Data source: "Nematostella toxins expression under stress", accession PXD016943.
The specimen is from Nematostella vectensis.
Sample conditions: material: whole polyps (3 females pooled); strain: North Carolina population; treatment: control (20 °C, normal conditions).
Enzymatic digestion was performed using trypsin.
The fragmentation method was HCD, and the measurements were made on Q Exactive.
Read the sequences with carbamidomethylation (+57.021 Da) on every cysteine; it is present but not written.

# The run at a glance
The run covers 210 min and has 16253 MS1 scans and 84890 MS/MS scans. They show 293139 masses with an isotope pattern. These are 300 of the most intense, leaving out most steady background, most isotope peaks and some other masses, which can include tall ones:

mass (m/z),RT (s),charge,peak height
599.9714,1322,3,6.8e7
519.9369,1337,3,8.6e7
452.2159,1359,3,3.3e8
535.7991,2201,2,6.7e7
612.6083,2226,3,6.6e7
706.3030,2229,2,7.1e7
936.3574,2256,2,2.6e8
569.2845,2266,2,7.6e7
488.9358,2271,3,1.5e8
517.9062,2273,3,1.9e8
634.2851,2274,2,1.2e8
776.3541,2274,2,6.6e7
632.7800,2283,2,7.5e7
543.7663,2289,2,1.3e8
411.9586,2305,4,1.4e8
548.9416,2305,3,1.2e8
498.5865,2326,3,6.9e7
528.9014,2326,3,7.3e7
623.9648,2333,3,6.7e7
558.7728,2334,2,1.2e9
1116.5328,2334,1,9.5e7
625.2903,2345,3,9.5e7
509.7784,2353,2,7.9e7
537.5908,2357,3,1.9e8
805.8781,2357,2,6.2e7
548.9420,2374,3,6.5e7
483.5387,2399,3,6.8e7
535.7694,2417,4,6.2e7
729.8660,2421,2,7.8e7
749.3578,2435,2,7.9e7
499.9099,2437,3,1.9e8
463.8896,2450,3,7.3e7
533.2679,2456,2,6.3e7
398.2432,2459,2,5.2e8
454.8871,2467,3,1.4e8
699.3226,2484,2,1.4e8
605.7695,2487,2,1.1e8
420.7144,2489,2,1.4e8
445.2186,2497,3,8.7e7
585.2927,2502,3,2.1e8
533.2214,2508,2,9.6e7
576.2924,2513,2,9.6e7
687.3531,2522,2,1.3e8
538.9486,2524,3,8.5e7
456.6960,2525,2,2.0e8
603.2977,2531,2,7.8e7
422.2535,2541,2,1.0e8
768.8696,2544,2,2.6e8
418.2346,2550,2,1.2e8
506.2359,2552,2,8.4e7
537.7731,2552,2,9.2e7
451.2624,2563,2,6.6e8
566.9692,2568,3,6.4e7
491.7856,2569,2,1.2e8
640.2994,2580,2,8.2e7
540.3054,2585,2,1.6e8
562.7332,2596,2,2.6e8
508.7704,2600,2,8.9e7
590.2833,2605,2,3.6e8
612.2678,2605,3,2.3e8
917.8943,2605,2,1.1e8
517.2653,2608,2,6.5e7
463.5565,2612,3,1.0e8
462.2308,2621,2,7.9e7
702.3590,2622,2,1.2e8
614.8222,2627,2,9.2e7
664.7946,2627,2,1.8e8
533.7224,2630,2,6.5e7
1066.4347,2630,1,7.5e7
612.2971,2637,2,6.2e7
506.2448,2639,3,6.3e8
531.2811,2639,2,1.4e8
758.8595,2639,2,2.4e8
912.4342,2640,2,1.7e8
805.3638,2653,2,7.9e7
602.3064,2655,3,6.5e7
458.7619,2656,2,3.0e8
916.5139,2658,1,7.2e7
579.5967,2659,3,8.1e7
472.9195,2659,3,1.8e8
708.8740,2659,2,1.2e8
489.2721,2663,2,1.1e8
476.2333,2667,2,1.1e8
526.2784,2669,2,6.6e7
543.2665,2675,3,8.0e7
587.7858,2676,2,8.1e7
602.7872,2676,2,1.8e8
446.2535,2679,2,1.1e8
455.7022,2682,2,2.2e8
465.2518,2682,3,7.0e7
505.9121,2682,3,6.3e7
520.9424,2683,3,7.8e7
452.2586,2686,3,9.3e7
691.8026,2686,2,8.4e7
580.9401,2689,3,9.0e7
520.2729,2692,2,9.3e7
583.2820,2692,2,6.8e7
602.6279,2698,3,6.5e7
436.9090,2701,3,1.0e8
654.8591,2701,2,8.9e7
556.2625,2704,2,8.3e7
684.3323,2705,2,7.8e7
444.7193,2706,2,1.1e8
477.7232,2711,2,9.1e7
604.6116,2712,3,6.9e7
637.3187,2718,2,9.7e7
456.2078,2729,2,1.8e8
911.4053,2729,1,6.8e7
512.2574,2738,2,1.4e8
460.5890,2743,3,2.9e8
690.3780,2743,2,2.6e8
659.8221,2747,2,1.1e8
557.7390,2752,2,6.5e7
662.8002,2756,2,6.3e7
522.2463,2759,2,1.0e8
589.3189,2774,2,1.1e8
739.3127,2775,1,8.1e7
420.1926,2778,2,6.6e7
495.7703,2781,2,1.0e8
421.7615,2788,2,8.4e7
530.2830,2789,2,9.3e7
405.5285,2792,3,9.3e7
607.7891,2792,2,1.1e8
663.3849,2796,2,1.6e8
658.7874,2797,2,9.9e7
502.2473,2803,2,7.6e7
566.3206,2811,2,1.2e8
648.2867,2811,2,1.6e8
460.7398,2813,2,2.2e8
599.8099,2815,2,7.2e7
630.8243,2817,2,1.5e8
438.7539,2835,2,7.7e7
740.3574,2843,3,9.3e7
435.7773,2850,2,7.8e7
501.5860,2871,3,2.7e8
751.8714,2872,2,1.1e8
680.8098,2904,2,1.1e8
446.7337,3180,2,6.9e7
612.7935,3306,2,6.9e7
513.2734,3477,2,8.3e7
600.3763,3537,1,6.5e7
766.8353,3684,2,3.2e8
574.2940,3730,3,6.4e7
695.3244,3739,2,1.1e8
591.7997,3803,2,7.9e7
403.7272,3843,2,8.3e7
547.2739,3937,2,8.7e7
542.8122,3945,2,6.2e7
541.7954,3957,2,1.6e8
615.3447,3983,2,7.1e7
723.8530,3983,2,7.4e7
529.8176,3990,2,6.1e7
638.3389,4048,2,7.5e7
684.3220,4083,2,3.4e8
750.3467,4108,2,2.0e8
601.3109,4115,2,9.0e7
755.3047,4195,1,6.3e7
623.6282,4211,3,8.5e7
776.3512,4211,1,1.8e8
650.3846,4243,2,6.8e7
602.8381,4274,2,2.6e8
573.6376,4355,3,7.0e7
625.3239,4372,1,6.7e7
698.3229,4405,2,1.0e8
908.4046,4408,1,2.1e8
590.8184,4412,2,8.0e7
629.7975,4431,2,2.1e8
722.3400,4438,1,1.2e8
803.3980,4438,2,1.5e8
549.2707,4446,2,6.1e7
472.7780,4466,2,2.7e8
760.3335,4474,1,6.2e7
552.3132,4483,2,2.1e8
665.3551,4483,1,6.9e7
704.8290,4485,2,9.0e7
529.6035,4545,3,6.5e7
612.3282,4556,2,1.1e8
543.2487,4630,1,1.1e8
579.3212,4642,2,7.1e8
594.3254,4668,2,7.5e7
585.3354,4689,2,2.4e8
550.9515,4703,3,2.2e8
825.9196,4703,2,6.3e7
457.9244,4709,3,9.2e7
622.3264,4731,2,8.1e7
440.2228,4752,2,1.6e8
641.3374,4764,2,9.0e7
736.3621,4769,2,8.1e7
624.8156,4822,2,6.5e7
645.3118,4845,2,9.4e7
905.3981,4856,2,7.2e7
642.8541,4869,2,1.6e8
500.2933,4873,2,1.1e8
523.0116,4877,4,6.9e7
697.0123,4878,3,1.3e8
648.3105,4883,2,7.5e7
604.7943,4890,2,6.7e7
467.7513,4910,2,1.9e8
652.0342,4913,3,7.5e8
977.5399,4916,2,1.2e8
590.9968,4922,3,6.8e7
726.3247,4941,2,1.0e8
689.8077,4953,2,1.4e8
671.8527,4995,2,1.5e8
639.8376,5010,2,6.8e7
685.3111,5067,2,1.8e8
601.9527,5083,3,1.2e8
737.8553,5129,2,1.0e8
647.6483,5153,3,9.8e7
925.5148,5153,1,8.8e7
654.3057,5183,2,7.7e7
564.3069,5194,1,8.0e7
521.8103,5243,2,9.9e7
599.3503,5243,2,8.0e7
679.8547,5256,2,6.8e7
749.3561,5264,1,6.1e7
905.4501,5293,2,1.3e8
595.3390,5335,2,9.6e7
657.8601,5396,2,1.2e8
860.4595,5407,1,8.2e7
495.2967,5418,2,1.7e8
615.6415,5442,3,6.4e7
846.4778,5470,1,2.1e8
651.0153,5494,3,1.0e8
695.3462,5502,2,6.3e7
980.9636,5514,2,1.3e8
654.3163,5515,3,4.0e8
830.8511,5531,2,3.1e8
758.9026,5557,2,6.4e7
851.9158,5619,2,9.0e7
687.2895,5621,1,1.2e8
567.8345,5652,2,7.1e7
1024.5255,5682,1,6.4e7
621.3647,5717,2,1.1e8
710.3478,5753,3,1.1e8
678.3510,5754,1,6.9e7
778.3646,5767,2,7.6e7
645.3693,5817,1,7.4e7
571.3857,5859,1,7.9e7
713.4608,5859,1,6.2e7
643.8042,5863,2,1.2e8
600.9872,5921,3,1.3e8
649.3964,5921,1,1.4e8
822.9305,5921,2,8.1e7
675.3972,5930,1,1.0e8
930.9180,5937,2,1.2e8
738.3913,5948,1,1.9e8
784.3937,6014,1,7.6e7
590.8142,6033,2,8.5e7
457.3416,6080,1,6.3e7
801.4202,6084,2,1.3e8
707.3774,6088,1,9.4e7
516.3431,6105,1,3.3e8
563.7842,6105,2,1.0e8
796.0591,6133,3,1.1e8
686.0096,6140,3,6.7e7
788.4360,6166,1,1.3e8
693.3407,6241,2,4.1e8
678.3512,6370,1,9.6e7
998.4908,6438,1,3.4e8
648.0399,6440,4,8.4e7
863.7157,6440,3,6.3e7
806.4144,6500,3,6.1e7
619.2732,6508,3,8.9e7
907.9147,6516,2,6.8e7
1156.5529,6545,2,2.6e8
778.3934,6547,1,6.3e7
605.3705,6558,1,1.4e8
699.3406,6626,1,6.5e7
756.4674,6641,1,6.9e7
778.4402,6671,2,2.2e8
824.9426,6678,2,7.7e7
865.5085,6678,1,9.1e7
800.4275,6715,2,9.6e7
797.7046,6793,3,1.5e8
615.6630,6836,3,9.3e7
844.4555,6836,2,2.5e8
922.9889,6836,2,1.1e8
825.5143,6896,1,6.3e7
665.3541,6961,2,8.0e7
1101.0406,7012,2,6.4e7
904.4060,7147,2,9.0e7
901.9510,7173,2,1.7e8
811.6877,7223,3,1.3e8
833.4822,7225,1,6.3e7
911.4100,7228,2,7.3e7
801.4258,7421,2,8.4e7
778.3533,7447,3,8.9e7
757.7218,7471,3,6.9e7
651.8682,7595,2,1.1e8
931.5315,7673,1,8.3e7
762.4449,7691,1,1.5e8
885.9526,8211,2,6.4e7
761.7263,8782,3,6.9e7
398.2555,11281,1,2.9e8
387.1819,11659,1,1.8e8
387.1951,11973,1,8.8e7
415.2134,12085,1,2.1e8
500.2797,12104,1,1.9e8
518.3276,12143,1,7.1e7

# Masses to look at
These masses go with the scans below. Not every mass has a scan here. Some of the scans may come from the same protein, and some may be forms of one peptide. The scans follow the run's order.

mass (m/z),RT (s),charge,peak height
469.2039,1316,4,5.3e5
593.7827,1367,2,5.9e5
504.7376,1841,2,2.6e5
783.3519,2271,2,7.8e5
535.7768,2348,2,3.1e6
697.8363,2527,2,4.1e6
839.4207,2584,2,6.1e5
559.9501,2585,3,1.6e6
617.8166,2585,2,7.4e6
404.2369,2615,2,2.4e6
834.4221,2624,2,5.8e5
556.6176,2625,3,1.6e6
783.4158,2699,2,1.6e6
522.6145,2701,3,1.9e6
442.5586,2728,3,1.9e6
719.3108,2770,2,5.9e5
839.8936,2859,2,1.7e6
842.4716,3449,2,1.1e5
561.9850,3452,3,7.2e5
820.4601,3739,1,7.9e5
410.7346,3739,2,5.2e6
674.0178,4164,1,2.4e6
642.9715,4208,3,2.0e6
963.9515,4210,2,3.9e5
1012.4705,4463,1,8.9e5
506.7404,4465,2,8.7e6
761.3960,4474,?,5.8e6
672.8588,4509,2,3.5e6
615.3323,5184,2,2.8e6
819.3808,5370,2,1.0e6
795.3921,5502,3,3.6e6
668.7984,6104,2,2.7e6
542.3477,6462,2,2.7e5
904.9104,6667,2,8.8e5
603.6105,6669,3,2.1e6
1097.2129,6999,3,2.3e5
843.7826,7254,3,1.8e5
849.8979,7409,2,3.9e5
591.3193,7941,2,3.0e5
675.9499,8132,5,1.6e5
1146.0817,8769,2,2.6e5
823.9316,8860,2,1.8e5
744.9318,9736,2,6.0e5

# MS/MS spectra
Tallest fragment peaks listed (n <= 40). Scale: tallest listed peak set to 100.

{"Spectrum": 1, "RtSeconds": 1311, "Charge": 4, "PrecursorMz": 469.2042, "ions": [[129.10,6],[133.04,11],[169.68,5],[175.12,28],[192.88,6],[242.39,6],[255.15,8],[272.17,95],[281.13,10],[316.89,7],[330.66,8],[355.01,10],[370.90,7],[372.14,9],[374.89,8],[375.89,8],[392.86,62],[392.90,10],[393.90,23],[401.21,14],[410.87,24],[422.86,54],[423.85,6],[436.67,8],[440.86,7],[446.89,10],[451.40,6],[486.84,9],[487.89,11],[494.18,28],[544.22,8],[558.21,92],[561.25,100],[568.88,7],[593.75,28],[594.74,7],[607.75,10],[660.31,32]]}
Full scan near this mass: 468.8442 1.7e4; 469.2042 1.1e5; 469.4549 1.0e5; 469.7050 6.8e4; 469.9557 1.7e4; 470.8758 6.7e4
Identified fragments: 561.25 y4, 272.17 y2, 558.21 b10++, 660.31 y5, 494.18 b8++, 175.12 y1, 401.21 y3, 133.04 immonium C(cam), 607.75 b11++, 281.13 y4++, 372.14 b6++, 330.66 y5++, 255.15 y2-NH3, 544.22 y4-NH3, 436.67 b7++
Leading candidate: HNCGHHEDAGVVCEPR (confidence 99%)
From: SRCR domain-containing protein (NEMVEDRAFT_v1g130928, A7STB9)

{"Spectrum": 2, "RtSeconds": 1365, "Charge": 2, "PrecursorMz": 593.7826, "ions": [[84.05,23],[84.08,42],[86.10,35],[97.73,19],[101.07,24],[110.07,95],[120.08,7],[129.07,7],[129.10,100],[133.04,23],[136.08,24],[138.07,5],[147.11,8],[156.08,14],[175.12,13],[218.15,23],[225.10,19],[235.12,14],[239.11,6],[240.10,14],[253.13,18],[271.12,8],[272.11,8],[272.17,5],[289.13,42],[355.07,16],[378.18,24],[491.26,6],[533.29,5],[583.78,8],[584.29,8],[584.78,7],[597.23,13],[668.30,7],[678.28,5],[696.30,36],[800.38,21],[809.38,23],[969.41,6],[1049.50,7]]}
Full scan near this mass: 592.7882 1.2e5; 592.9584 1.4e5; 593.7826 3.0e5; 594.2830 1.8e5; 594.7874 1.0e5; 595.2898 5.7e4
Identified fragments: 110.07 immonium H, 84.08 immonium K-NH3, 696.30 b7, 86.10 immonium L/I, 378.18 y3, 133.04 immonium C(cam), 809.38 b8, 218.15 y2, 84.05 immonium E-H2O, 225.10 b2, 597.23 b6, 584.78 precursor-H2O++, 668.30 a7, 1049.50 y10, 491.26 y4, 969.41 b9, 678.28 b7-H2O
Leading candidate: HSEDAGVICKA (confidence 99%)
From: SRCR domain-containing protein (NEMVEDRAFT_v1g130928, A7STB9)

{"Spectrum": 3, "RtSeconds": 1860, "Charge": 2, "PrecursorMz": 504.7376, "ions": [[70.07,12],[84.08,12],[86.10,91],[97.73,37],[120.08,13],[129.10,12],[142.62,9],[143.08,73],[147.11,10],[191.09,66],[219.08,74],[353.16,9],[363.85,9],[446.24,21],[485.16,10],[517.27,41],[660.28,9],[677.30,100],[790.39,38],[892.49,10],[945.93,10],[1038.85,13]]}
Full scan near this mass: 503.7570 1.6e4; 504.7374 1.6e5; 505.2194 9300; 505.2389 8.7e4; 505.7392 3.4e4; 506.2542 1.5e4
Identified fragments: 677.30 y7, 86.10 immonium L/I, 219.08 b2, 191.09 a2, 517.27 y6, 790.39 y8, 446.24 y5, 129.10 y1-H2O, 84.08 immonium K-NH3, 147.11 y1, 660.28 y7-NH3
Leading candidate: SMICAGGQGK (confidence 99%)
From: Peptidase S1 domain-containing protein (NEMVEDRAFT_v1g105779, A7S5Y0)

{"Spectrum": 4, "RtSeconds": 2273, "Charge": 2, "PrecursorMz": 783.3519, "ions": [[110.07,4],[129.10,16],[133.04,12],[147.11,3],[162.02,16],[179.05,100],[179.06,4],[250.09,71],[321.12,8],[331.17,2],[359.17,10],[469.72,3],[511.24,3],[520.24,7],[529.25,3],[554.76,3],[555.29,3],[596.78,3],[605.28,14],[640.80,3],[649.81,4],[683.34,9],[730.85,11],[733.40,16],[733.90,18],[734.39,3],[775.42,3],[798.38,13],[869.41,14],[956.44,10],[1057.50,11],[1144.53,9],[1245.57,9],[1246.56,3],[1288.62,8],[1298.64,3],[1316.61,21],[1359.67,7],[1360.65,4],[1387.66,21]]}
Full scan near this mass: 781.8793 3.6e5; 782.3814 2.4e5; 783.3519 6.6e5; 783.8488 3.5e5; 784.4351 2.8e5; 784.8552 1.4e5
Identified fragments: 179.05 y1, 250.09 y2, 1316.61 b13, 1387.66 b14, 869.41 b8, 798.38 b7, 133.04 immonium C(cam), 1057.50 b10, 359.17 b3, 956.44 b9, 1245.57 b12, 1144.53 b11, 683.34 b6, 321.12 y3, 1288.62 a13, 520.24 b10-H2O++, 649.81 b13-H2O++, 529.25 b10++, 555.29 b5, 469.72 b9-H2O++
Leading candidate: SDRPVQDASTSTAAC (confidence 99%)
From: Uncharacterized protein (NEMVEDRAFT_v1g243995, A7SAL8)

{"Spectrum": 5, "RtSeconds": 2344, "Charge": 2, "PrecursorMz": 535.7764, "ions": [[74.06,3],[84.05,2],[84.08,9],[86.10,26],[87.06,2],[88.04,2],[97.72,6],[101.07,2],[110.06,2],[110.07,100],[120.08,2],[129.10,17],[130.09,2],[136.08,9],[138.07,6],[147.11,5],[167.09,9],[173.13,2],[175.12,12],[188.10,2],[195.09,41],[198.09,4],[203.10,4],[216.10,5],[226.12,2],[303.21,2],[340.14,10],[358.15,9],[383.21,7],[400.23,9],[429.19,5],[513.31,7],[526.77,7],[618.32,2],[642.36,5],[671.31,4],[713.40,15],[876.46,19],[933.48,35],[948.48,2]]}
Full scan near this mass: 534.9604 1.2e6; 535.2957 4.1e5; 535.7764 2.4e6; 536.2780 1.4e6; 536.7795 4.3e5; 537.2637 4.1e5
Identified fragments: 110.07 immonium H, 195.09 b2, 933.48 y8, 86.10 immonium L/I, 876.46 y7, 713.40 y6, 175.12 y1, 340.14 b3-H2O, 358.15 b3, 136.08 immonium Y, 167.09 a2, 400.23 y3, 383.21 y3-NH3, 526.77 precursor-H2O++, 513.31 y4, 642.36 y5, 429.19 b4, 671.31 b6, 84.05 immonium E-H2O, 101.07 immonium Q, 226.12 int PQ
Leading candidate: HGYAELPQR (confidence 99%)
From: Uncharacterized protein (NEMVEDRAFT_v1g243995, A7SAL8)

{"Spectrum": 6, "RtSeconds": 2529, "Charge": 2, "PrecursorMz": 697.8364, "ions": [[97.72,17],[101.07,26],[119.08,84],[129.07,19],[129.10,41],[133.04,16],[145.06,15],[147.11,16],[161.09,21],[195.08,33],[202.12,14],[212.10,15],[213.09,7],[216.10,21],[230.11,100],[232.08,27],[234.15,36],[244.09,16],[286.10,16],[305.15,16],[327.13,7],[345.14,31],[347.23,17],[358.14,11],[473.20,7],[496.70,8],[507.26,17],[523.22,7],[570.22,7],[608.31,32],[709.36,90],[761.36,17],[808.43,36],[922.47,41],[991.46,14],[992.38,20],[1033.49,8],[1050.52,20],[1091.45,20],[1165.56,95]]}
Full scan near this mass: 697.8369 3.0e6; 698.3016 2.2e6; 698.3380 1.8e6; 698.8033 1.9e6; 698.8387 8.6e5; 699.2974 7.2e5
Identified fragments: 230.11 b2, 1165.56 y10, 709.36 y6, 922.47 y8, 129.10 y1-H2O, 808.43 y7, 234.15 y2, 608.31 y5, 345.14 b3, 101.07 immonium Q, 216.10 int QD-CO, 1050.52 y9, 507.26 y4, 347.23 y3, 133.04 immonium C(cam), 244.09 int QD, 147.11 y1, 212.10 b2-H2O, 202.12 a2, 358.14 int DQN, 570.22 b5-NH3, 327.13 b3-H2O, 473.20 b4, 213.09 b2-NH3
Leading candidate: TQDQNVTTCLSK (confidence 99%)
From: Uncharacterized protein (NEMVEDRAFT_v1g243995, A7SAL8)

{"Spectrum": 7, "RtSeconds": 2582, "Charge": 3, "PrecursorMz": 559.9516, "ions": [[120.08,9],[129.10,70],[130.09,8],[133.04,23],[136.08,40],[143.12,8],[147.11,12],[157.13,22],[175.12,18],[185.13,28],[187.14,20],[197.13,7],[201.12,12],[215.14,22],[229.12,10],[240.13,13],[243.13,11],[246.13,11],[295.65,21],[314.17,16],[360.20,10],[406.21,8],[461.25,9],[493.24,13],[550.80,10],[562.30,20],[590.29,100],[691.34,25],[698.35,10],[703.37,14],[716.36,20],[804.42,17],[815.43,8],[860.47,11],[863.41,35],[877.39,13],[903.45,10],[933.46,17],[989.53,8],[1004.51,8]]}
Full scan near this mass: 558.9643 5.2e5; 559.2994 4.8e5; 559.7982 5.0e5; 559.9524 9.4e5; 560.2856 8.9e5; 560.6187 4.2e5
Identified fragments: 590.29 y6, 863.41 y8, 133.04 immonium C(cam), 295.65 y6++, 716.36 b7, 175.12 y1, 703.37 y7, 493.24 y5, 698.35 b7-H2O, 815.43 b8, 406.21 y4
Leading candidate: ASDKVNTVCLPSSGSR (confidence 90%)
From: Peptidase S1 domain-containing protein (NEMVEDRAFT_v1g105779, A7S5Y0)

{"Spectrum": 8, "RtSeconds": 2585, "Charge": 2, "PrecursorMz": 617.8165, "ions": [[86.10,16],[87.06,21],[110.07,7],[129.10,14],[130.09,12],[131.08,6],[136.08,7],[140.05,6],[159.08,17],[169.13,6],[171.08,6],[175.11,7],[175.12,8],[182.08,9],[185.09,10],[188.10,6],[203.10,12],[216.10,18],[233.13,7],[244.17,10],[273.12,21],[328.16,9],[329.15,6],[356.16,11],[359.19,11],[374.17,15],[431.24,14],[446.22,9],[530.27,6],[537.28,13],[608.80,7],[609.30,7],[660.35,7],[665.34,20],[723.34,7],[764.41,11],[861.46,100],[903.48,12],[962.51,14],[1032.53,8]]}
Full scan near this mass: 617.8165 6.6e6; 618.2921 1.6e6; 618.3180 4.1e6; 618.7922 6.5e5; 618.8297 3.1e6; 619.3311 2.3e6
Identified fragments: 861.46 y7, 87.06 immonium N, 273.12 b3, 665.34 y5, 216.10 int NT, 159.08 b2, 374.17 b4, 962.51 y8, 431.24 y7++, 537.28 y4, 764.41 y6, 356.16 b4-H2O, 175.12 y1, 609.30 precursor-NH3++, 608.80 precursor-H2O++, 188.10 int NT-CO, 131.08 a2, 530.27 y9-NH3++
Leading candidate: TGNTPVQNTFR (confidence 99%)
From: Peptidase S1 domain-containing protein (NEMVEDRAFT_v1g105779, A7S5Y0)

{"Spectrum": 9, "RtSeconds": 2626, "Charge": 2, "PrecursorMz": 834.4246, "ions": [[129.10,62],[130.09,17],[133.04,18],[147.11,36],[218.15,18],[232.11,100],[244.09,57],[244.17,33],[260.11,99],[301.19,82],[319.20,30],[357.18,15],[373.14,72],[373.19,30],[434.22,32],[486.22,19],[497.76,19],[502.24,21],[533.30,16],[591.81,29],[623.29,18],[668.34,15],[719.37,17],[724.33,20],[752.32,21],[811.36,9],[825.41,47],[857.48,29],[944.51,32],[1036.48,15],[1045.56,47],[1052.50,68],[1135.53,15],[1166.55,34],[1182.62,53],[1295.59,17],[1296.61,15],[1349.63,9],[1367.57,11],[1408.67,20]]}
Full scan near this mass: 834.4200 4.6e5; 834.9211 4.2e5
Identified fragments: 301.19 y3-H2O, 373.14 b3, 129.10 y1-H2O, 244.09 b2, 1182.62 y11, 1045.56 y10, 825.41 precursor-H2O++, 147.11 y1, 944.51 y9, 434.22 y4, 319.20 y3, 591.81 y11++, 857.48 y8, 724.33 b6, 486.22 b4, 623.29 b5, 218.15 y2, 130.09 y1-NH3, 533.30 y5, 1135.53 b10, 1036.48 b9, 1349.63 b12, 811.36 b7
Leading candidate: DQEIHTSPQVVDTAK (confidence 99%)
From: Peptidase M3A/M3B catalytic domain-containing protein (NEMVEDRAFT_v1g178888, A7RJZ8)

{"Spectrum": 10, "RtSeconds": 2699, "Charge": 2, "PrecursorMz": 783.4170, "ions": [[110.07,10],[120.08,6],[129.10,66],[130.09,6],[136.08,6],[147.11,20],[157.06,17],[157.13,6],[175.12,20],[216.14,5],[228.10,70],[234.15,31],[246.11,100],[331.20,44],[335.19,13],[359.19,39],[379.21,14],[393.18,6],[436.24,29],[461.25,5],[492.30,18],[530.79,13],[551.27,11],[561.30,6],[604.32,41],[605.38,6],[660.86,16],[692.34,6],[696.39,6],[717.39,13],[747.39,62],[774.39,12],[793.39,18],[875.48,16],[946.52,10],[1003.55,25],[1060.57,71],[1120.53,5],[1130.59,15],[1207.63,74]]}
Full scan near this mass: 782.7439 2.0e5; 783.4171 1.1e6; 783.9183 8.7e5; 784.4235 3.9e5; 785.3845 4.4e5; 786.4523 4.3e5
Identified fragments: 246.11 b3, 1207.63 y12, 1060.57 y11, 228.10 b3-H2O, 129.10 y1-H2O, 747.39 y7, 331.20 a4, 604.32 y12++, 359.19 b4, 234.15 y2, 436.24 y4, 1003.55 y10, 147.11 y1, 157.06 b2-H2O, 660.86 y13++, 875.48 y8, 1130.59 b12, 335.19 y3, 530.79 y11++, 551.27 y5, 946.52 y9, 130.09 y1-NH3, 696.39 y14++, 120.08 immonium F, 216.14 y2-H2O
Leading candidate: SSAIFGGAKPVDTTSK (confidence 99%)
From: RRM domain-containing protein (NEMVEDRAFT_v1g238031, A7RG78)

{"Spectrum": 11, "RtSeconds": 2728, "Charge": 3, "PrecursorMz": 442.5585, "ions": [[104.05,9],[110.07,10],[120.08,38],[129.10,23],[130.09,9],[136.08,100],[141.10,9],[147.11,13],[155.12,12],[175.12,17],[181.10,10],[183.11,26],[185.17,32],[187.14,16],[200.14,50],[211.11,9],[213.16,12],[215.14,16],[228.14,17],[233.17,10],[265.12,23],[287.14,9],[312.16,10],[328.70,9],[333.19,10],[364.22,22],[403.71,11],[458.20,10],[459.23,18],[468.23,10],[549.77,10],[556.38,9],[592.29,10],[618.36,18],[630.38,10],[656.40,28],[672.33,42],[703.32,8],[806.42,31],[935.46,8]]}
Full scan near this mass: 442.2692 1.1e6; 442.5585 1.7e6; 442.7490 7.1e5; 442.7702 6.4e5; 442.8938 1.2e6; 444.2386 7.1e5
Identified fragments: 136.08 immonium Y, 200.14 a2, 806.42 y7, 618.36 y5, 459.23 y8-H2O++, 228.14 b2, 175.12 y1, 403.71 y7++, 549.77 y9++, 468.23 y8++, 211.11 b2-NH3, 104.05 immonium M, 935.46 y8
Leading candidate: NLYEGMSEVKR (confidence 99%)
From: Uncharacterized protein (NEMVEDRAFT_v1g243995, A7SAL8)

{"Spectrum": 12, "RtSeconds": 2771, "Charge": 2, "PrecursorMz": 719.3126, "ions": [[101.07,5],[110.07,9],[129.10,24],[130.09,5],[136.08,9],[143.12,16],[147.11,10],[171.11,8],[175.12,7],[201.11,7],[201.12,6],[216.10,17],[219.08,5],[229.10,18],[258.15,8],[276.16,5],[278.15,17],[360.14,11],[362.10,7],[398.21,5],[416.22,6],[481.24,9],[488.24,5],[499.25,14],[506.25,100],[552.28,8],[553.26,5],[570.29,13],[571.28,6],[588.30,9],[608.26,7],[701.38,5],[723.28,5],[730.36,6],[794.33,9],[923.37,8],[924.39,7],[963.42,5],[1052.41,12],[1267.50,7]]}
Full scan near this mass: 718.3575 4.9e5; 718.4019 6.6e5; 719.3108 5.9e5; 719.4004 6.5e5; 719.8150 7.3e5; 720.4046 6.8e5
Identified fragments: 143.12 a2, 1052.41 y8, 794.33 y6, 923.37 y7, 171.11 b2, 258.15 b3, 608.26 y4, 175.12 y1, 1267.50 y10, 723.28 y5, 101.07 immonium Q
Leading candidate: AVSQEEADSWCR (confidence 99%)
From: small monomeric GTPase (NEMVEDRAFT_v1g191733, A7SNL1)

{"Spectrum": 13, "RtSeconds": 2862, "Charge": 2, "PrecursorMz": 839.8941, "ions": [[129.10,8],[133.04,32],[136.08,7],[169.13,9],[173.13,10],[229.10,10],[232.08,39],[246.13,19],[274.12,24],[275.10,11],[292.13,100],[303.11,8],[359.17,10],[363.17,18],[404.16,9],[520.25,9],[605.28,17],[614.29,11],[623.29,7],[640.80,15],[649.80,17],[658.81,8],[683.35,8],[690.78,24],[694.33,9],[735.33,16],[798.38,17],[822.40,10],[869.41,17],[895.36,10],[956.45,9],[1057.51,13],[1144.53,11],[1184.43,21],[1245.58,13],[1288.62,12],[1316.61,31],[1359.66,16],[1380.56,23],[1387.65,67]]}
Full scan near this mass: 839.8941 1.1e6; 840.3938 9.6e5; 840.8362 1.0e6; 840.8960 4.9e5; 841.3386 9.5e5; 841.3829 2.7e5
Compared with scan 4, this peptide measures about 113.08 Da heavier. Shared peaks include scan 4's b7, b8, b9, b10, b11, b12, b13 and b14. Shifted by that mass: that scan's y1 to 292.13 (y2 here), y2 to 363.17 (y3 here).
Identified fragments: 292.13 y2, 1387.65 b14, 232.08 int AC, 133.04 immonium C(cam), 1316.61 b13, 274.12 y2-H2O, 363.17 y3, 798.38 b7, 869.41 b8, 649.80 b13-H2O++, 1359.66 a14, 1057.51 b10, 1245.58 b12, 1288.62 a13, 1144.53 b11, 614.29 b12-H2O++, 359.17 b3, 404.16 int TAAC, 956.45 b9, 694.33 b14++, 520.25 b10-H2O++, 683.35 b6, 303.11 int AAC, 658.81 b13++, 623.29 b12++
Leading candidate: SDRPVQDASTSTAACI (confidence 99%)
From: Uncharacterized protein (NEMVEDRAFT_v1g243995, A7SAL8)

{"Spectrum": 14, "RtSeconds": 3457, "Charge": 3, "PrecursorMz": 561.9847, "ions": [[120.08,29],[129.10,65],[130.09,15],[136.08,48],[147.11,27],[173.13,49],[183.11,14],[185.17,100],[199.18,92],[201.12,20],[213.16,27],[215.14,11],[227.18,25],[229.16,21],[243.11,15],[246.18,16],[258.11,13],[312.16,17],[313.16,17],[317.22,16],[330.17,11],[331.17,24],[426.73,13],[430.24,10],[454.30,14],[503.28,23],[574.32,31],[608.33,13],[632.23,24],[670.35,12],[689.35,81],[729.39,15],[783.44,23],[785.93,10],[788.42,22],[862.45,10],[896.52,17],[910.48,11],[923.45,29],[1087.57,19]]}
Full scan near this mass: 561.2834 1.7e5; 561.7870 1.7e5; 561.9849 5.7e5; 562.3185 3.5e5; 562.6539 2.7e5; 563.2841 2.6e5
Identified fragments: 185.17 int LV-CO, 199.18 a2, 689.35 y7, 129.10 y1-H2O, 574.32 y6, 147.11 y1, 213.16 int LV, 227.18 b2, 783.44 b7, 503.28 y5, 788.42 y8, 229.16 y2-NH3, 1087.57 y11, 896.52 b8, 317.22 y3, 246.18 y2, 729.39 y14++, 130.09 y1-NH3, 243.11 int NQ, 258.11 int AGE, 608.33 y12++, 785.93 y15++
Leading candidate: LLNQKGELVDAGEAVK (confidence 99%)
From: Thioredoxin domain-containing protein (NEMVEDRAFT_v1g246117, A7SM08)

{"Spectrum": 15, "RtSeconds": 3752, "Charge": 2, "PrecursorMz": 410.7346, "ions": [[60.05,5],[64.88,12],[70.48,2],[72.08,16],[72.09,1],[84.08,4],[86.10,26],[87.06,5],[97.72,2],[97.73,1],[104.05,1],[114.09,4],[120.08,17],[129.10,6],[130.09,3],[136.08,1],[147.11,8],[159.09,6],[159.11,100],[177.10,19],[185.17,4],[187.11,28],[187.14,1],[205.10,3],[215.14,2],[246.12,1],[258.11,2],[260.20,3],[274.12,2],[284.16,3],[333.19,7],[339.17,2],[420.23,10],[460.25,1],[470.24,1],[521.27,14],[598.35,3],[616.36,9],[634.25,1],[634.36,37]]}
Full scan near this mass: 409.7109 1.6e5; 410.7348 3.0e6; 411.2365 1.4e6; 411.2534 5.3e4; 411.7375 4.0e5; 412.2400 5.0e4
Identified fragments: 159.11 a2, 634.36 y5, 187.11 b2, 86.10 immonium L/I, 72.08 immonium V, 521.27 y4, 420.23 y3, 147.11 y1, 333.19 y2, 159.09 immonium W, 129.10 y1-H2O, 60.05 a1, 84.08 immonium K-NH3, 130.09 y1-NH3, 274.12 int SW, 215.14 int LT, 246.12 int SW-CO, 187.14 int LT-CO
Leading candidate: SVLTSWK (confidence 95%)
From: Thioredoxin domain-containing protein (NEMVEDRAFT_v1g246117, A7SM08)

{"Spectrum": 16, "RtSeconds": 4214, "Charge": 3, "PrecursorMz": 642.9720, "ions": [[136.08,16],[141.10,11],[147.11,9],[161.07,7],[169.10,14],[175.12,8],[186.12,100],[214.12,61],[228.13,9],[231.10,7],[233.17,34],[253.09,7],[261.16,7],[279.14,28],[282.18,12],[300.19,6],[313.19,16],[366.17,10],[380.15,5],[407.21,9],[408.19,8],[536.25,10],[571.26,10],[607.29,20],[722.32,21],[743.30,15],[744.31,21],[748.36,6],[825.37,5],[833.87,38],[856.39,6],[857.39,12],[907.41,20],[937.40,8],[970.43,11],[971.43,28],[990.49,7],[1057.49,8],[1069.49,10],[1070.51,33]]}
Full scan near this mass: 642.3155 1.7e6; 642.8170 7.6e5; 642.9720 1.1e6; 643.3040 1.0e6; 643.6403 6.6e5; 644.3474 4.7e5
Identified fragments: 833.87 y14++, 233.17 a2, 722.32 y6, 907.41 y15++, 607.29 y5, 536.25 y4, 366.17 b6-NH3++, 407.21 y3, 937.40 y8, 175.12 y1, 261.16 b2, 990.49 b8, 748.36 b6
Leading candidate: IFSDREIESQDAEMTR (confidence 99%)
From: Uncharacterized protein (NEMVEDRAFT_v1g243995, A7SAL8)

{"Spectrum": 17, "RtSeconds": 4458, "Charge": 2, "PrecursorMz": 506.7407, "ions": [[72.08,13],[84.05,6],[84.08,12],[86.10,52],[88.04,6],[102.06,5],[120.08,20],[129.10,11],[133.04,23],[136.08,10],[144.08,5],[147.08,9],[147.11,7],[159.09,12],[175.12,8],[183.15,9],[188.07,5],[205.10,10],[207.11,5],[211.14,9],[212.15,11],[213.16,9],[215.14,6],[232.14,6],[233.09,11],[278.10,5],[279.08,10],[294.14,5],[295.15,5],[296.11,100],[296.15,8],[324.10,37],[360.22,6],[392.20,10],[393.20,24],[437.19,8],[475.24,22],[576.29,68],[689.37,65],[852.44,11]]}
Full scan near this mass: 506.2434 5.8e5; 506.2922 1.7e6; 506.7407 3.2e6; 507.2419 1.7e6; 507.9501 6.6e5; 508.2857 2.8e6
Identified fragments: 296.11 a2, 576.29 y5, 689.37 y6, 86.10 immonium L/I, 324.10 b2, 133.04 a1, 475.24 y4, 159.09 immonium W, 852.44 y7, 136.08 immonium Y, 437.19 b3, 175.12 y1, 232.14 y2, 215.14 int IT
Leading candidate: CYITGWGR (confidence 99%)
From: Peptidase S1 domain-containing protein (NEMVEDRAFT_v1g105779, A7S5Y0)

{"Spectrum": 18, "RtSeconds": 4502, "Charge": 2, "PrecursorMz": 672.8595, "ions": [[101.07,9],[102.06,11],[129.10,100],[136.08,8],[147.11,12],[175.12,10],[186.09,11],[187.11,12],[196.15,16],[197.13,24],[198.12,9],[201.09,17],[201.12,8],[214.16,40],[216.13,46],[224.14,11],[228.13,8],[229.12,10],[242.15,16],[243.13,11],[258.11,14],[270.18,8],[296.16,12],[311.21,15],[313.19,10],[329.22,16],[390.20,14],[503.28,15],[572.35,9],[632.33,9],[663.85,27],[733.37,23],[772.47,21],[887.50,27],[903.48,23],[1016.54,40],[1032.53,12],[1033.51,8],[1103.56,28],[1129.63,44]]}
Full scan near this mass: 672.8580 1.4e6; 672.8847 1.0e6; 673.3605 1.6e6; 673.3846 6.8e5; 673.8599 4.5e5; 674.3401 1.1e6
Identified fragments: 129.10 y1-H2O, 214.16 a2, 1103.56 y10, 663.85 precursor-H2O++, 903.48 y8, 733.37 y6, 242.15 b2, 503.28 y4, 258.11 int AEG, 390.20 y3, 296.16 b3-NH3, 147.11 y1, 102.06 immonium E, 224.14 b2-H2O, 313.19 b3, 632.33 y5, 101.07 a1
Leading candidate: QLAEGLTELNEK (confidence 99%)
From: Uncharacterized protein (NEMVEDRAFT_v1g243995, A7SAL8)
Probably co-isolated: SKLEDSLNIVAR, 2+, precursor 672.88. Ions: 175.12 y1, 216.13 b2, 329.22 b3, 572.35 y5, 772.47 y7, 887.50 y8, 1016.54 y9, 1129.63 y10

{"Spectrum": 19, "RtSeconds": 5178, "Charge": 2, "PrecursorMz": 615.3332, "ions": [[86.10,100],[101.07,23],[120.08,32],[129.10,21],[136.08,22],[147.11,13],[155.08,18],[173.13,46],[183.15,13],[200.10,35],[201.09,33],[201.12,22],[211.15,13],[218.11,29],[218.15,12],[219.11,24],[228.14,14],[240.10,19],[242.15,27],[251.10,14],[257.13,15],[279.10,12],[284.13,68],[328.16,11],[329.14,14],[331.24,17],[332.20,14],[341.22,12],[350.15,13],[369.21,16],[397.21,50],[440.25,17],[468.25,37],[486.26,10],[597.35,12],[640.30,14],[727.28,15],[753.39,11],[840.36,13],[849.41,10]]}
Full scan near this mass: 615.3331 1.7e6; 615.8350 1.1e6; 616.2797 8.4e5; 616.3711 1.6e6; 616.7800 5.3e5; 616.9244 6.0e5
Identified fragments: 86.10 immonium L/I, 173.13 a2, 200.10 y2-H2O, 201.09 y2-NH3, 218.11 y2, 242.15 int AGI, 101.07 immonium Q, 201.12 b2, 640.30 b9-H2O, 329.14 y3-NH3, 753.39 b10-H2O, 328.16 y3-H2O
Leading candidate: TVGGGSAAGILQQA (confidence 60%)
From: Peptidase S1 domain-containing protein (NEMVEDRAFT_v1g105779, A7S5Y0), if the peptide is right

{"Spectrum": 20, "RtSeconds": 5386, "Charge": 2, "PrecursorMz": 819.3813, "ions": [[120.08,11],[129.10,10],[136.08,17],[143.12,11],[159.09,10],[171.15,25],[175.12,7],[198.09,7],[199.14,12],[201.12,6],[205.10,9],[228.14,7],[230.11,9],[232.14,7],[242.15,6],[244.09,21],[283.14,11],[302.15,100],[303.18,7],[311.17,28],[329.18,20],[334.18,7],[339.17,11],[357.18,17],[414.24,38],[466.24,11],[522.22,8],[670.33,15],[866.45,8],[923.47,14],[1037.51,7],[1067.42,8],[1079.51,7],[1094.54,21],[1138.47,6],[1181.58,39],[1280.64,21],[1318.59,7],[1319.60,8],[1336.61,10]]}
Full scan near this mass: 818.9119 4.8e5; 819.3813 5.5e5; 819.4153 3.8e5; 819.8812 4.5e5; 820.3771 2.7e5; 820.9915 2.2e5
Identified fragments: 302.15 y2, 171.15 a2, 199.14 b2, 1336.61 b12, 159.09 immonium W, 205.10 y1, 1319.60 b12-NH3, 1318.59 b12-H2O
Leading candidate: VVNGDNAQQHSWPW (confidence 60%)
From: Peptidase S1 domain-containing protein (NEMVEDRAFT_v1g105779, A7S5Y0), if the peptide is right

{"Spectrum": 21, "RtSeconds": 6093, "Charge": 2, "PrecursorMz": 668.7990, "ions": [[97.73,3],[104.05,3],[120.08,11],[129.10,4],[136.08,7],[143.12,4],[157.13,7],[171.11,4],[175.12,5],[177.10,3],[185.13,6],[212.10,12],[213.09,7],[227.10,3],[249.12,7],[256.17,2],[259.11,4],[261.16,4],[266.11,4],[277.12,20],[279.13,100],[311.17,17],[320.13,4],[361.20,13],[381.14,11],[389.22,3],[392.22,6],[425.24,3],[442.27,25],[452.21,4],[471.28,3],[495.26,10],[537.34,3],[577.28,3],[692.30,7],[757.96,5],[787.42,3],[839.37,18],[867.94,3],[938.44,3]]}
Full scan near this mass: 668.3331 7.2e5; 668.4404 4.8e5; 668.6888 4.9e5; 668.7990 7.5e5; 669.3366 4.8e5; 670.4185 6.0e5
Identified fragments: 839.37 y6, 361.20 y2, 120.08 immonium F, 381.14 b4-H2O, 692.30 y5, 175.12 y1, 266.11 b3-H2O, 577.28 y4, 938.44 y7
Leading candidate: EGPDVFDTDWR (confidence 98%)
From: RRM domain-containing protein (NEMVEDRAFT_v1g238031, A7RG78)

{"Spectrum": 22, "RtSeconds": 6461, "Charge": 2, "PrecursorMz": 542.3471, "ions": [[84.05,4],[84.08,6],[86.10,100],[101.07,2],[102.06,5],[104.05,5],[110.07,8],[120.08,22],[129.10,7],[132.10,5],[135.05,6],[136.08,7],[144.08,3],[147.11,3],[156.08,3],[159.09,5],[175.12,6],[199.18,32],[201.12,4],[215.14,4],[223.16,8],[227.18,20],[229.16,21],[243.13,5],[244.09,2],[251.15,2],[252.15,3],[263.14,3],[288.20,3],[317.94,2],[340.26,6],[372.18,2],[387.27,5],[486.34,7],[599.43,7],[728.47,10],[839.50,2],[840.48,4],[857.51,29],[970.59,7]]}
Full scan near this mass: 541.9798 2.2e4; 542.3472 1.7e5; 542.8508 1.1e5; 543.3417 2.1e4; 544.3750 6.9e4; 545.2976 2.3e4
Identified fragments: 86.10 immonium L/I, 199.18 a2, 857.51 y7, 227.18 b2, 728.47 y6, 486.34 y4, 970.59 y8, 599.43 y5, 175.12 y1, 387.27 y3, 102.06 immonium E, 243.13 int LE, 215.14 int LE-CO, 840.48 y7-NH3, 84.05 immonium E-H2O, 288.20 y2, 839.50 y7-H2O, 372.18 int LEE
Leading candidate: ILEELVVLR (confidence 99%)
From: Peptidase M3A/M3B catalytic domain-containing protein (NEMVEDRAFT_v1g178888, A7RJZ8)

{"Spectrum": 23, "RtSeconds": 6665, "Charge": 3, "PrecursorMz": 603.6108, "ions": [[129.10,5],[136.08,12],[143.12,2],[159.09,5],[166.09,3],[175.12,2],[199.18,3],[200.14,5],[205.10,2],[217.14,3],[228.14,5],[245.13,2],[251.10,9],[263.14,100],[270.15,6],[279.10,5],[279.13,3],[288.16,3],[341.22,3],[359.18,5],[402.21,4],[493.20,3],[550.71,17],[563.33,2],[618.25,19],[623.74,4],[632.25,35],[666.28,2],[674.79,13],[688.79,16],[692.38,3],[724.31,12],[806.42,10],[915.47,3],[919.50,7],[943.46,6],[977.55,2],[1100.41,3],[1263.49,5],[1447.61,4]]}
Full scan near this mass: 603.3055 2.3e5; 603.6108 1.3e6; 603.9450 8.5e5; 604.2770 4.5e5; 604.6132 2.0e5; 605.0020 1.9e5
Identified fragments: 263.14 y2, 632.25 b10++, 550.71 b9++, 688.79 b11++, 724.31 b12++, 136.08 immonium Y, 806.42 y7-H2O, 251.10 a2, 279.10 b2, 1263.49 b10, 1447.61 b12, 623.74 b10-NH3++, 493.20 b8++, 1100.41 b9, 166.09 y1
Leading candidate: DYFNNHHGDYLAVPF (confidence 99%)
From: Thioredoxin domain-containing protein (NEMVEDRAFT_v1g246117, A7SM08)

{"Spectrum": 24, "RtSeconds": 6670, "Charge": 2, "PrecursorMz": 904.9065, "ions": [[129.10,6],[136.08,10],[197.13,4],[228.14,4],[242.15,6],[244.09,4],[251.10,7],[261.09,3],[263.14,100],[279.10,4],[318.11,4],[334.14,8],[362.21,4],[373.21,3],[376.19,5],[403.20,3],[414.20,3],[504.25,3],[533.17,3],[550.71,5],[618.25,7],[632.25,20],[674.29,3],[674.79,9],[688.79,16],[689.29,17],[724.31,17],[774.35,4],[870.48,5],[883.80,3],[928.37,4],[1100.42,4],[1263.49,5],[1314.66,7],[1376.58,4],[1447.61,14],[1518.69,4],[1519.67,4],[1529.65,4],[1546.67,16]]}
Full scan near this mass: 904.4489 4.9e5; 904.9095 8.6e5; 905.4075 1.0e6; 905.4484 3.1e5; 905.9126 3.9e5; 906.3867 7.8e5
Same neutral mass as scan 23, at another charge and at about the same time. Shared peaks include that scan's b9, b9++, b10, b10++, b11++, b12, b12++ and y2.
Identified fragments: 263.14 y2, 632.25 b10++, 724.31 b12++, 689.29 b11++ iso1, 688.79 b11++, 1546.67 b13, 1447.61 b12, 136.08 immonium Y, 251.10 a2, 550.71 b9++, 1263.49 b10, 1376.58 b11, 362.21 y3, 279.10 b2, 928.37 b7, 1529.65 b13-NH3, 1100.42 b9, 197.13 int VP
Leading candidate: DYFNNHHGDYLAVPF (confidence 99%)
From: Thioredoxin domain-containing protein (NEMVEDRAFT_v1g246117, A7SM08)

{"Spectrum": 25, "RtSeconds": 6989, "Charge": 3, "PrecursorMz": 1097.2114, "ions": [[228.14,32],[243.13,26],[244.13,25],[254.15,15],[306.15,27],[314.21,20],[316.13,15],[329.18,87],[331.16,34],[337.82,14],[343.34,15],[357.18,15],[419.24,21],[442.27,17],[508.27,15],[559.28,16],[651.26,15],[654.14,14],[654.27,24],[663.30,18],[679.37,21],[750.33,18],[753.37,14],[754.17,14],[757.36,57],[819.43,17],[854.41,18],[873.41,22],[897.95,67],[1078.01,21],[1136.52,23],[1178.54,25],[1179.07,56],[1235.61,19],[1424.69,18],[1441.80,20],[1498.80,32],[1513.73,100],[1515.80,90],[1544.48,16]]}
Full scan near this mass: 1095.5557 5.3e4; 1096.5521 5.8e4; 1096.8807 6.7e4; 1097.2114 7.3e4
Identified fragments: 1513.73 y15, 329.18 b3, 897.95 y18++, 757.36 y15++, 1178.54 y24++, 419.24 y3, 819.43 b7, 442.27 b4
Leading candidate: TLNLTEFLSDGSSQPALPTASQGASHGNSPFR via the M+2 peak (confidence 55%)
From: RRM domain-containing protein (NEMVEDRAFT_v1g238031, A7RG78), if the peptide is right

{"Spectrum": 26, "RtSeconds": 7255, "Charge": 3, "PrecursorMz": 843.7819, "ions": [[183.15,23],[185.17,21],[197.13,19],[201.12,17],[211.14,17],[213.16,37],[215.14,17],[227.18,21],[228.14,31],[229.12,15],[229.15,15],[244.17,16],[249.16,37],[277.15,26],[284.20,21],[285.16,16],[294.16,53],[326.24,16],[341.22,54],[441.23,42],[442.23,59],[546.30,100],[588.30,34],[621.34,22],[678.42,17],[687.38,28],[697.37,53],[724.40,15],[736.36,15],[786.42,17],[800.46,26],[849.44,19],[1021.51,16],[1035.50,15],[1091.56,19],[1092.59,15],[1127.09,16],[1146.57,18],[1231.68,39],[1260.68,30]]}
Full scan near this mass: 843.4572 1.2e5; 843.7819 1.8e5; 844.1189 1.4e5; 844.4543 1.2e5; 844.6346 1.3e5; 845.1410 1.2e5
Identified fragments: 546.30 y9++, 442.23 b8++, 249.16 a2, 277.15 b2, 621.34 y5, 849.44 y7, 1091.56 y9, 1127.09 y20++, 736.36 y6
Leading candidate: YIVNGAHQADKLQEILDGFIER (confidence 90%)
From: Eukaryotic translation initiation factor 5 (NEMVEDRAFT_v1g99103, A7RZU8)

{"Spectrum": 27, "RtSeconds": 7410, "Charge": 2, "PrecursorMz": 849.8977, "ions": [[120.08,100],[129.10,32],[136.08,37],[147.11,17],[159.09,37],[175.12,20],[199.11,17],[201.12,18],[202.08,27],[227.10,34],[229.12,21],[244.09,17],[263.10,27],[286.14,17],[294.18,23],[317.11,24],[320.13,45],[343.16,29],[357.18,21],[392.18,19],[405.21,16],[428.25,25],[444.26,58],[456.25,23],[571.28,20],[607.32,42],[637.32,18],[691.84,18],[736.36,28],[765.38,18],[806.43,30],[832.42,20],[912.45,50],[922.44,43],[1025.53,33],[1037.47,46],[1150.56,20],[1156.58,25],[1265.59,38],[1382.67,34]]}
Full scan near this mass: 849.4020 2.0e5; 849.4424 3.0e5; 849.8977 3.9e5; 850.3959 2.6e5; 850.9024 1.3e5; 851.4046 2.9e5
Identified fragments: none
Leading candidate: none found

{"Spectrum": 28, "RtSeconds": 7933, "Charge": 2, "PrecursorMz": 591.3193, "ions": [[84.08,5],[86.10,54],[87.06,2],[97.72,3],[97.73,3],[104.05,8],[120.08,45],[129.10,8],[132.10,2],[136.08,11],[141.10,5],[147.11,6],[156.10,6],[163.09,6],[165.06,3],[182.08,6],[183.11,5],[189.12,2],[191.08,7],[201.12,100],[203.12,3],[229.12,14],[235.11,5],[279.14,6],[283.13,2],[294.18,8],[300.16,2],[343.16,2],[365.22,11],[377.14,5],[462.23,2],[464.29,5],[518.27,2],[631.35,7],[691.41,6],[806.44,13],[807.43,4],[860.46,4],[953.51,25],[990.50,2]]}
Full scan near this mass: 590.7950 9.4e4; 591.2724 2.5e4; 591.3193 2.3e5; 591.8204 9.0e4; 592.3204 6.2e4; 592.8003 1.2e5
Identified fragments: 201.12 a2, 86.10 immonium L/I, 120.08 immonium F, 953.51 y8, 229.12 b2, 806.44 y7, 365.22 y3, 129.10 y1-H2O, 294.18 y2, 147.11 y1, 691.41 y6, 464.29 y4, 84.08 immonium K-NH3, 377.14 int FDN, 87.06 immonium N, 343.16 int DNL
Leading candidate: DIFDNLVAFK (confidence 99%)
From: Peptidase M3A/M3B catalytic domain-containing protein (NEMVEDRAFT_v1g178888, A7RJZ8)

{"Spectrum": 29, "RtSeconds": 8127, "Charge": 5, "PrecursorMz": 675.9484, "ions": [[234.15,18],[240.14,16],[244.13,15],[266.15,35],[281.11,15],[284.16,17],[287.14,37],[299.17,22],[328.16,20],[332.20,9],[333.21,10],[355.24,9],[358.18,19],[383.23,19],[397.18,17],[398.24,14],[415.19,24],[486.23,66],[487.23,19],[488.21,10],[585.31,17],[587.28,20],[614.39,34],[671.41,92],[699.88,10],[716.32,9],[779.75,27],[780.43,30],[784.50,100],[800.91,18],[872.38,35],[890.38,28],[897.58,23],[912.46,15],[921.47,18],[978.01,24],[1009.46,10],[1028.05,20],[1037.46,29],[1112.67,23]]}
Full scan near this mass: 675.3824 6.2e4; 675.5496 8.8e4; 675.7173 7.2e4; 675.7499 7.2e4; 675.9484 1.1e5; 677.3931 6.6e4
Identified fragments: 872.38 b8-H2O, 266.15 int PSV-H2O, 1037.46 b9, 890.38 b8, 779.75 y19+++, 978.01 y15++, 587.28 b5, 383.23 int PSVV, 921.47 y14++, 284.16 int PSV, 912.46 y14-H2O++, 488.21 b4, 1009.46 a9, 716.32 b6
Leading candidate: DRTDVESSFPSVVLELSDHEIKEWFRPR via the M+2 peak (confidence 90%)
From: DM10 domain-containing protein (NEMVEDRAFT_v1g192627, A7SR82)

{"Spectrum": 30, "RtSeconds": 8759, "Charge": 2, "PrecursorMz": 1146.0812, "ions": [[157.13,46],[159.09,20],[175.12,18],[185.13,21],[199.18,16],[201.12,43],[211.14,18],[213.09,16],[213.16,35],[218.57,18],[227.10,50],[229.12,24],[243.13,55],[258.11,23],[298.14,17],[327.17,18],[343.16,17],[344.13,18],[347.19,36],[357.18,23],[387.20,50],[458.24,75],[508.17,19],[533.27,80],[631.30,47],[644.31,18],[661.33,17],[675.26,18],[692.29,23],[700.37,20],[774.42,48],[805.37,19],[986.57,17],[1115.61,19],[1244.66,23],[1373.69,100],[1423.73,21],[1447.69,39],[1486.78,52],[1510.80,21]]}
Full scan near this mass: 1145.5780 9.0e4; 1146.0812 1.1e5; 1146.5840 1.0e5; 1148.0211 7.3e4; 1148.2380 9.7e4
Identified fragments: 1373.69 y11, 533.27 y4, 243.13 int IE, 1486.78 y12, 774.42 y6, 157.13 a2, 201.12 int DL-CO, 347.19 y3, 213.16 int IV, 229.12 int DL, 692.29 b6, 1244.66 y10, 185.13 b2, 159.09 immonium W, 805.37 b7, 1115.61 y9, 508.17 int YDND, 644.31 y5-NH3, 675.26 b6-NH3, 343.16 int NDL, 986.57 y8, 661.33 y5
Leading candidate: ALYDNDLIEEEIVLQWAEK (confidence 99%)
From: Eukaryotic translation initiation factor 5 (NEMVEDRAFT_v1g99103, A7RZU8)

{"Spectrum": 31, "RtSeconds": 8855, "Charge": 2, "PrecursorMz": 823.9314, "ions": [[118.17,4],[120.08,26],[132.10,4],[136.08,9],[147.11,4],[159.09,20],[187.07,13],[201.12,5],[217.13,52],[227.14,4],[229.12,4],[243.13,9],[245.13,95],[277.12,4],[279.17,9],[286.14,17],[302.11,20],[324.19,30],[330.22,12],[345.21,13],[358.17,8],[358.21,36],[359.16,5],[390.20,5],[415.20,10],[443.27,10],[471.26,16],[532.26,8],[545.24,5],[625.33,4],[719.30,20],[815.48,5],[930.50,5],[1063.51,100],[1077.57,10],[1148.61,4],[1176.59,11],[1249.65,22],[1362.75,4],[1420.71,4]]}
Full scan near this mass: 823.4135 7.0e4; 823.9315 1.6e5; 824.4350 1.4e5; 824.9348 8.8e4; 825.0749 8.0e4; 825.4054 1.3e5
Identified fragments: 1063.51 y10, 358.21 int LPF, 324.19 b3, 120.08 immonium F, 471.26 b4, 345.21 y3, 1176.59 y11, 443.27 a4, 532.26 y10++, 227.14 b2, 1420.71 y13, 147.11 y1
Leading candidate: (ac)-ALPFLPGNSFTDPTK (confidence 90%)
From: DM10 domain-containing protein (NEMVEDRAFT_v1g192627, A7SR82)

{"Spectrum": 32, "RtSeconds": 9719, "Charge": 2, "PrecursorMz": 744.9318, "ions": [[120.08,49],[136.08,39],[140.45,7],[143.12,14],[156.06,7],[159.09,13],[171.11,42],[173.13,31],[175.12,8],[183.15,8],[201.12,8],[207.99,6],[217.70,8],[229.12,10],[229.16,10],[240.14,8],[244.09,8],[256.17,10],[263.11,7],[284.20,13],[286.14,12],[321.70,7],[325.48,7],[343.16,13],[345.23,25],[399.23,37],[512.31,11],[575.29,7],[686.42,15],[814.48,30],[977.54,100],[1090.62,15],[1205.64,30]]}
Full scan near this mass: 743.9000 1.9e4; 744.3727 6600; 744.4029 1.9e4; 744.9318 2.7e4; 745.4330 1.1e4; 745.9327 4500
Identified fragments: 977.54 y8, 171.11 b2, 136.08 immonium Y, 399.23 b4, 1205.64 y10, 814.48 y7, 345.23 y3, 1090.62 y9, 686.42 y6, 143.12 a2, 284.20 b3, 512.31 b5, 229.12 int LD, 244.09 int QD, 175.12 y1, 201.12 int LD-CO
Leading candidate: GLLDIYQDLLGLR (confidence 99%)
From: Peptidase M3A/M3B catalytic domain-containing protein (NEMVEDRAFT_v1g178888, A7RJZ8)

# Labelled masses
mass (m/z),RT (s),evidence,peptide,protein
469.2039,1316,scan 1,HNCGHHEDAGVVCEPR,SRCR domain-containing protein (A7STB9)
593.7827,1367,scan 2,HSEDAGVICKA,SRCR domain-containing protein (A7STB9)
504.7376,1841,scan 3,SMICAGGQGK,Peptidase S1 domain-containing protein (A7S5Y0)
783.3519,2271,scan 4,SDRPVQDASTSTAAC,Uncharacterized protein (A7SAL8)
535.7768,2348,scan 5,HGYAELPQR,Uncharacterized protein (A7SAL8)
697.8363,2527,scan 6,TQDQNVTTCLSK,Uncharacterized protein (A7SAL8)
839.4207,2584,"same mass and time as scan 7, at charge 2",ASDKVNTVCLPSSGSR,Peptidase S1 domain-containing protein (A7S5Y0)
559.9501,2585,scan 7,ASDKVNTVCLPSSGSR,Peptidase S1 domain-containing protein (A7S5Y0)
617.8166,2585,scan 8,TGNTPVQNTFR,Peptidase S1 domain-containing protein (A7S5Y0)
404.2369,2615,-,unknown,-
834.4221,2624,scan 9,DQEIHTSPQVVDTAK,Peptidase M3A/M3B catalytic domain-containing protein (A7RJZ8)
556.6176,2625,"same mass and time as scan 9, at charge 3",DQEIHTSPQVVDTAK,Peptidase M3A/M3B catalytic domain-containing protein (A7RJZ8)
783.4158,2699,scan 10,SSAIFGGAKPVDTTSK,RRM domain-containing protein (A7RG78)
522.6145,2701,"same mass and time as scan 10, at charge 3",SSAIFGGAKPVDTTSK,RRM domain-containing protein (A7RG78)
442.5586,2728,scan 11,NLYEGMSEVKR,Uncharacterized protein (A7SAL8)
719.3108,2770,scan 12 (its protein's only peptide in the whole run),AVSQEEADSWCR,small monomeric GTPase (A7SNL1) (rests on one peptide)
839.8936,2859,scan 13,SDRPVQDASTSTAACI,Uncharacterized protein (A7SAL8)
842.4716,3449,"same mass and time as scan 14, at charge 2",LLNQKGELVDAGEAVK,Thioredoxin domain-containing protein (A7SM08)
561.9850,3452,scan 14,LLNQKGELVDAGEAVK,Thioredoxin domain-containing protein (A7SM08)
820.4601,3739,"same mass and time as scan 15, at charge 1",SVLTSWK,Thioredoxin domain-containing protein (A7SM08)
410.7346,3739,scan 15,SVLTSWK,Thioredoxin domain-containing protein (A7SM08)
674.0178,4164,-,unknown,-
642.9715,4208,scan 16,IFSDREIESQDAEMTR,Uncharacterized protein (A7SAL8)
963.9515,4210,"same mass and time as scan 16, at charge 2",IFSDREIESQDAEMTR,Uncharacterized protein (A7SAL8)
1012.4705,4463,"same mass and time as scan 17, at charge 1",CYITGWGR,Peptidase S1 domain-containing protein (A7S5Y0)
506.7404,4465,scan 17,CYITGWGR,Peptidase S1 domain-containing protein (A7S5Y0)
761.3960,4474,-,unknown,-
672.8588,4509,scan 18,QLAEGLTELNEK,Uncharacterized protein (A7SAL8)
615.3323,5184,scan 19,TVGGGSAAGILQQA (uncertain),"Peptidase S1 domain-containing protein (A7S5Y0), if the peptide is right"
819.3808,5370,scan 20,VVNGDNAQQHSWPW (uncertain),"Peptidase S1 domain-containing protein (A7S5Y0), if the peptide is right"
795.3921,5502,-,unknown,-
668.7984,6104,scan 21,EGPDVFDTDWR,RRM domain-containing protein (A7RG78)
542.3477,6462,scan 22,ILEELVVLR,Peptidase M3A/M3B catalytic domain-containing protein (A7RJZ8)
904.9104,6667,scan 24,DYFNNHHGDYLAVPF,Thioredoxin domain-containing protein (A7SM08)
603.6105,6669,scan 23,DYFNNHHGDYLAVPF,Thioredoxin domain-containing protein (A7SM08)
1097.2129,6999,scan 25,TLNLTEFLSDGSSQPALPTASQGASHGNSPFR via the M+2 peak (uncertain),"RRM domain-containing protein (A7RG78), if the peptide is right"
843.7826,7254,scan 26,YIVNGAHQADKLQEILDGFIER,Eukaryotic translation initiation factor 5 (A7RZU8)
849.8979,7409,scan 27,unknown,-
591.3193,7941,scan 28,DIFDNLVAFK,Peptidase M3A/M3B catalytic domain-containing protein (A7RJZ8)
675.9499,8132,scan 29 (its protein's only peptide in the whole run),DRTDVESSFPSVVLELSDHEIKEWFRPR via the M+2 peak,DM10 domain-containing protein (A7SR82) (rests on one peptide)
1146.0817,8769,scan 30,ALYDNDLIEEEIVLQWAEK,Eukaryotic translation initiation factor 5 (A7RZU8)
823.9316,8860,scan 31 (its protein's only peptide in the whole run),(ac)-ALPFLPGNSFTDPTK,DM10 domain-containing protein (A7SR82) (rests on one peptide)
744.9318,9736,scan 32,GLLDIYQDLLGLR,Peptidase M3A/M3B catalytic domain-containing protein (A7RJZ8)

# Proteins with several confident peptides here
- Scans 1 and 2: 2 peptides of SRCR domain-containing protein (NEMVEDRAFT_v1g130928, A7STB9). These scans cover residues 95-110 and 316-326 of its 326 residues.
- Scans 3, 7, 8 and 17: 4 peptides of Peptidase S1 domain-containing protein (NEMVEDRAFT_v1g105779, A7S5Y0). These scans cover residues 63-73, 103-118, 125-132 and 170-179 of its 249 residues. Scans 19 and 20 may belong here too.
- Scans 4, 5, 6, 11, 13, 16 and 18: 7 peptides of Uncharacterized protein (NEMVEDRAFT_v1g243995, A7SAL8). These scans cover residues 94-109, 158-178, 181-192, 248-258 and 279-294 of its 294 residues.
- Scans 9, 22, 28 and 32: 4 peptides of Peptidase M3A/M3B catalytic domain-containing protein (NEMVEDRAFT_v1g178888, A7RJZ8). These scans cover residues 104-113, 241-249, 354-366 and 547-561 of its 666 residues.
- Scans 10 and 21: 2 peptides of RRM domain-containing protein (NEMVEDRAFT_v1g238031, A7RG78). These scans cover residues 195-205 and 436-451 of its 687 residues. Scan 25 may belong here too.
- Scans 14, 15, 23 and 24: 3 peptides of Thioredoxin domain-containing protein (NEMVEDRAFT_v1g246117, A7SM08). These scans cover residues 20-35, 88-102 and 150-156 of its 159 residues.
- Scans 26 and 30: 2 peptides of Eukaryotic translation initiation factor 5 (NEMVEDRAFT_v1g99103, A7RZU8). These scans cover residues 75-96 and 344-362 of its 439 residues.
- Scans 29 and 31: 2 peptides of DM10 domain-containing protein (NEMVEDRAFT_v1g192627, A7SR82). These scans cover residues 2-16 and 294-321 of its 568 residues.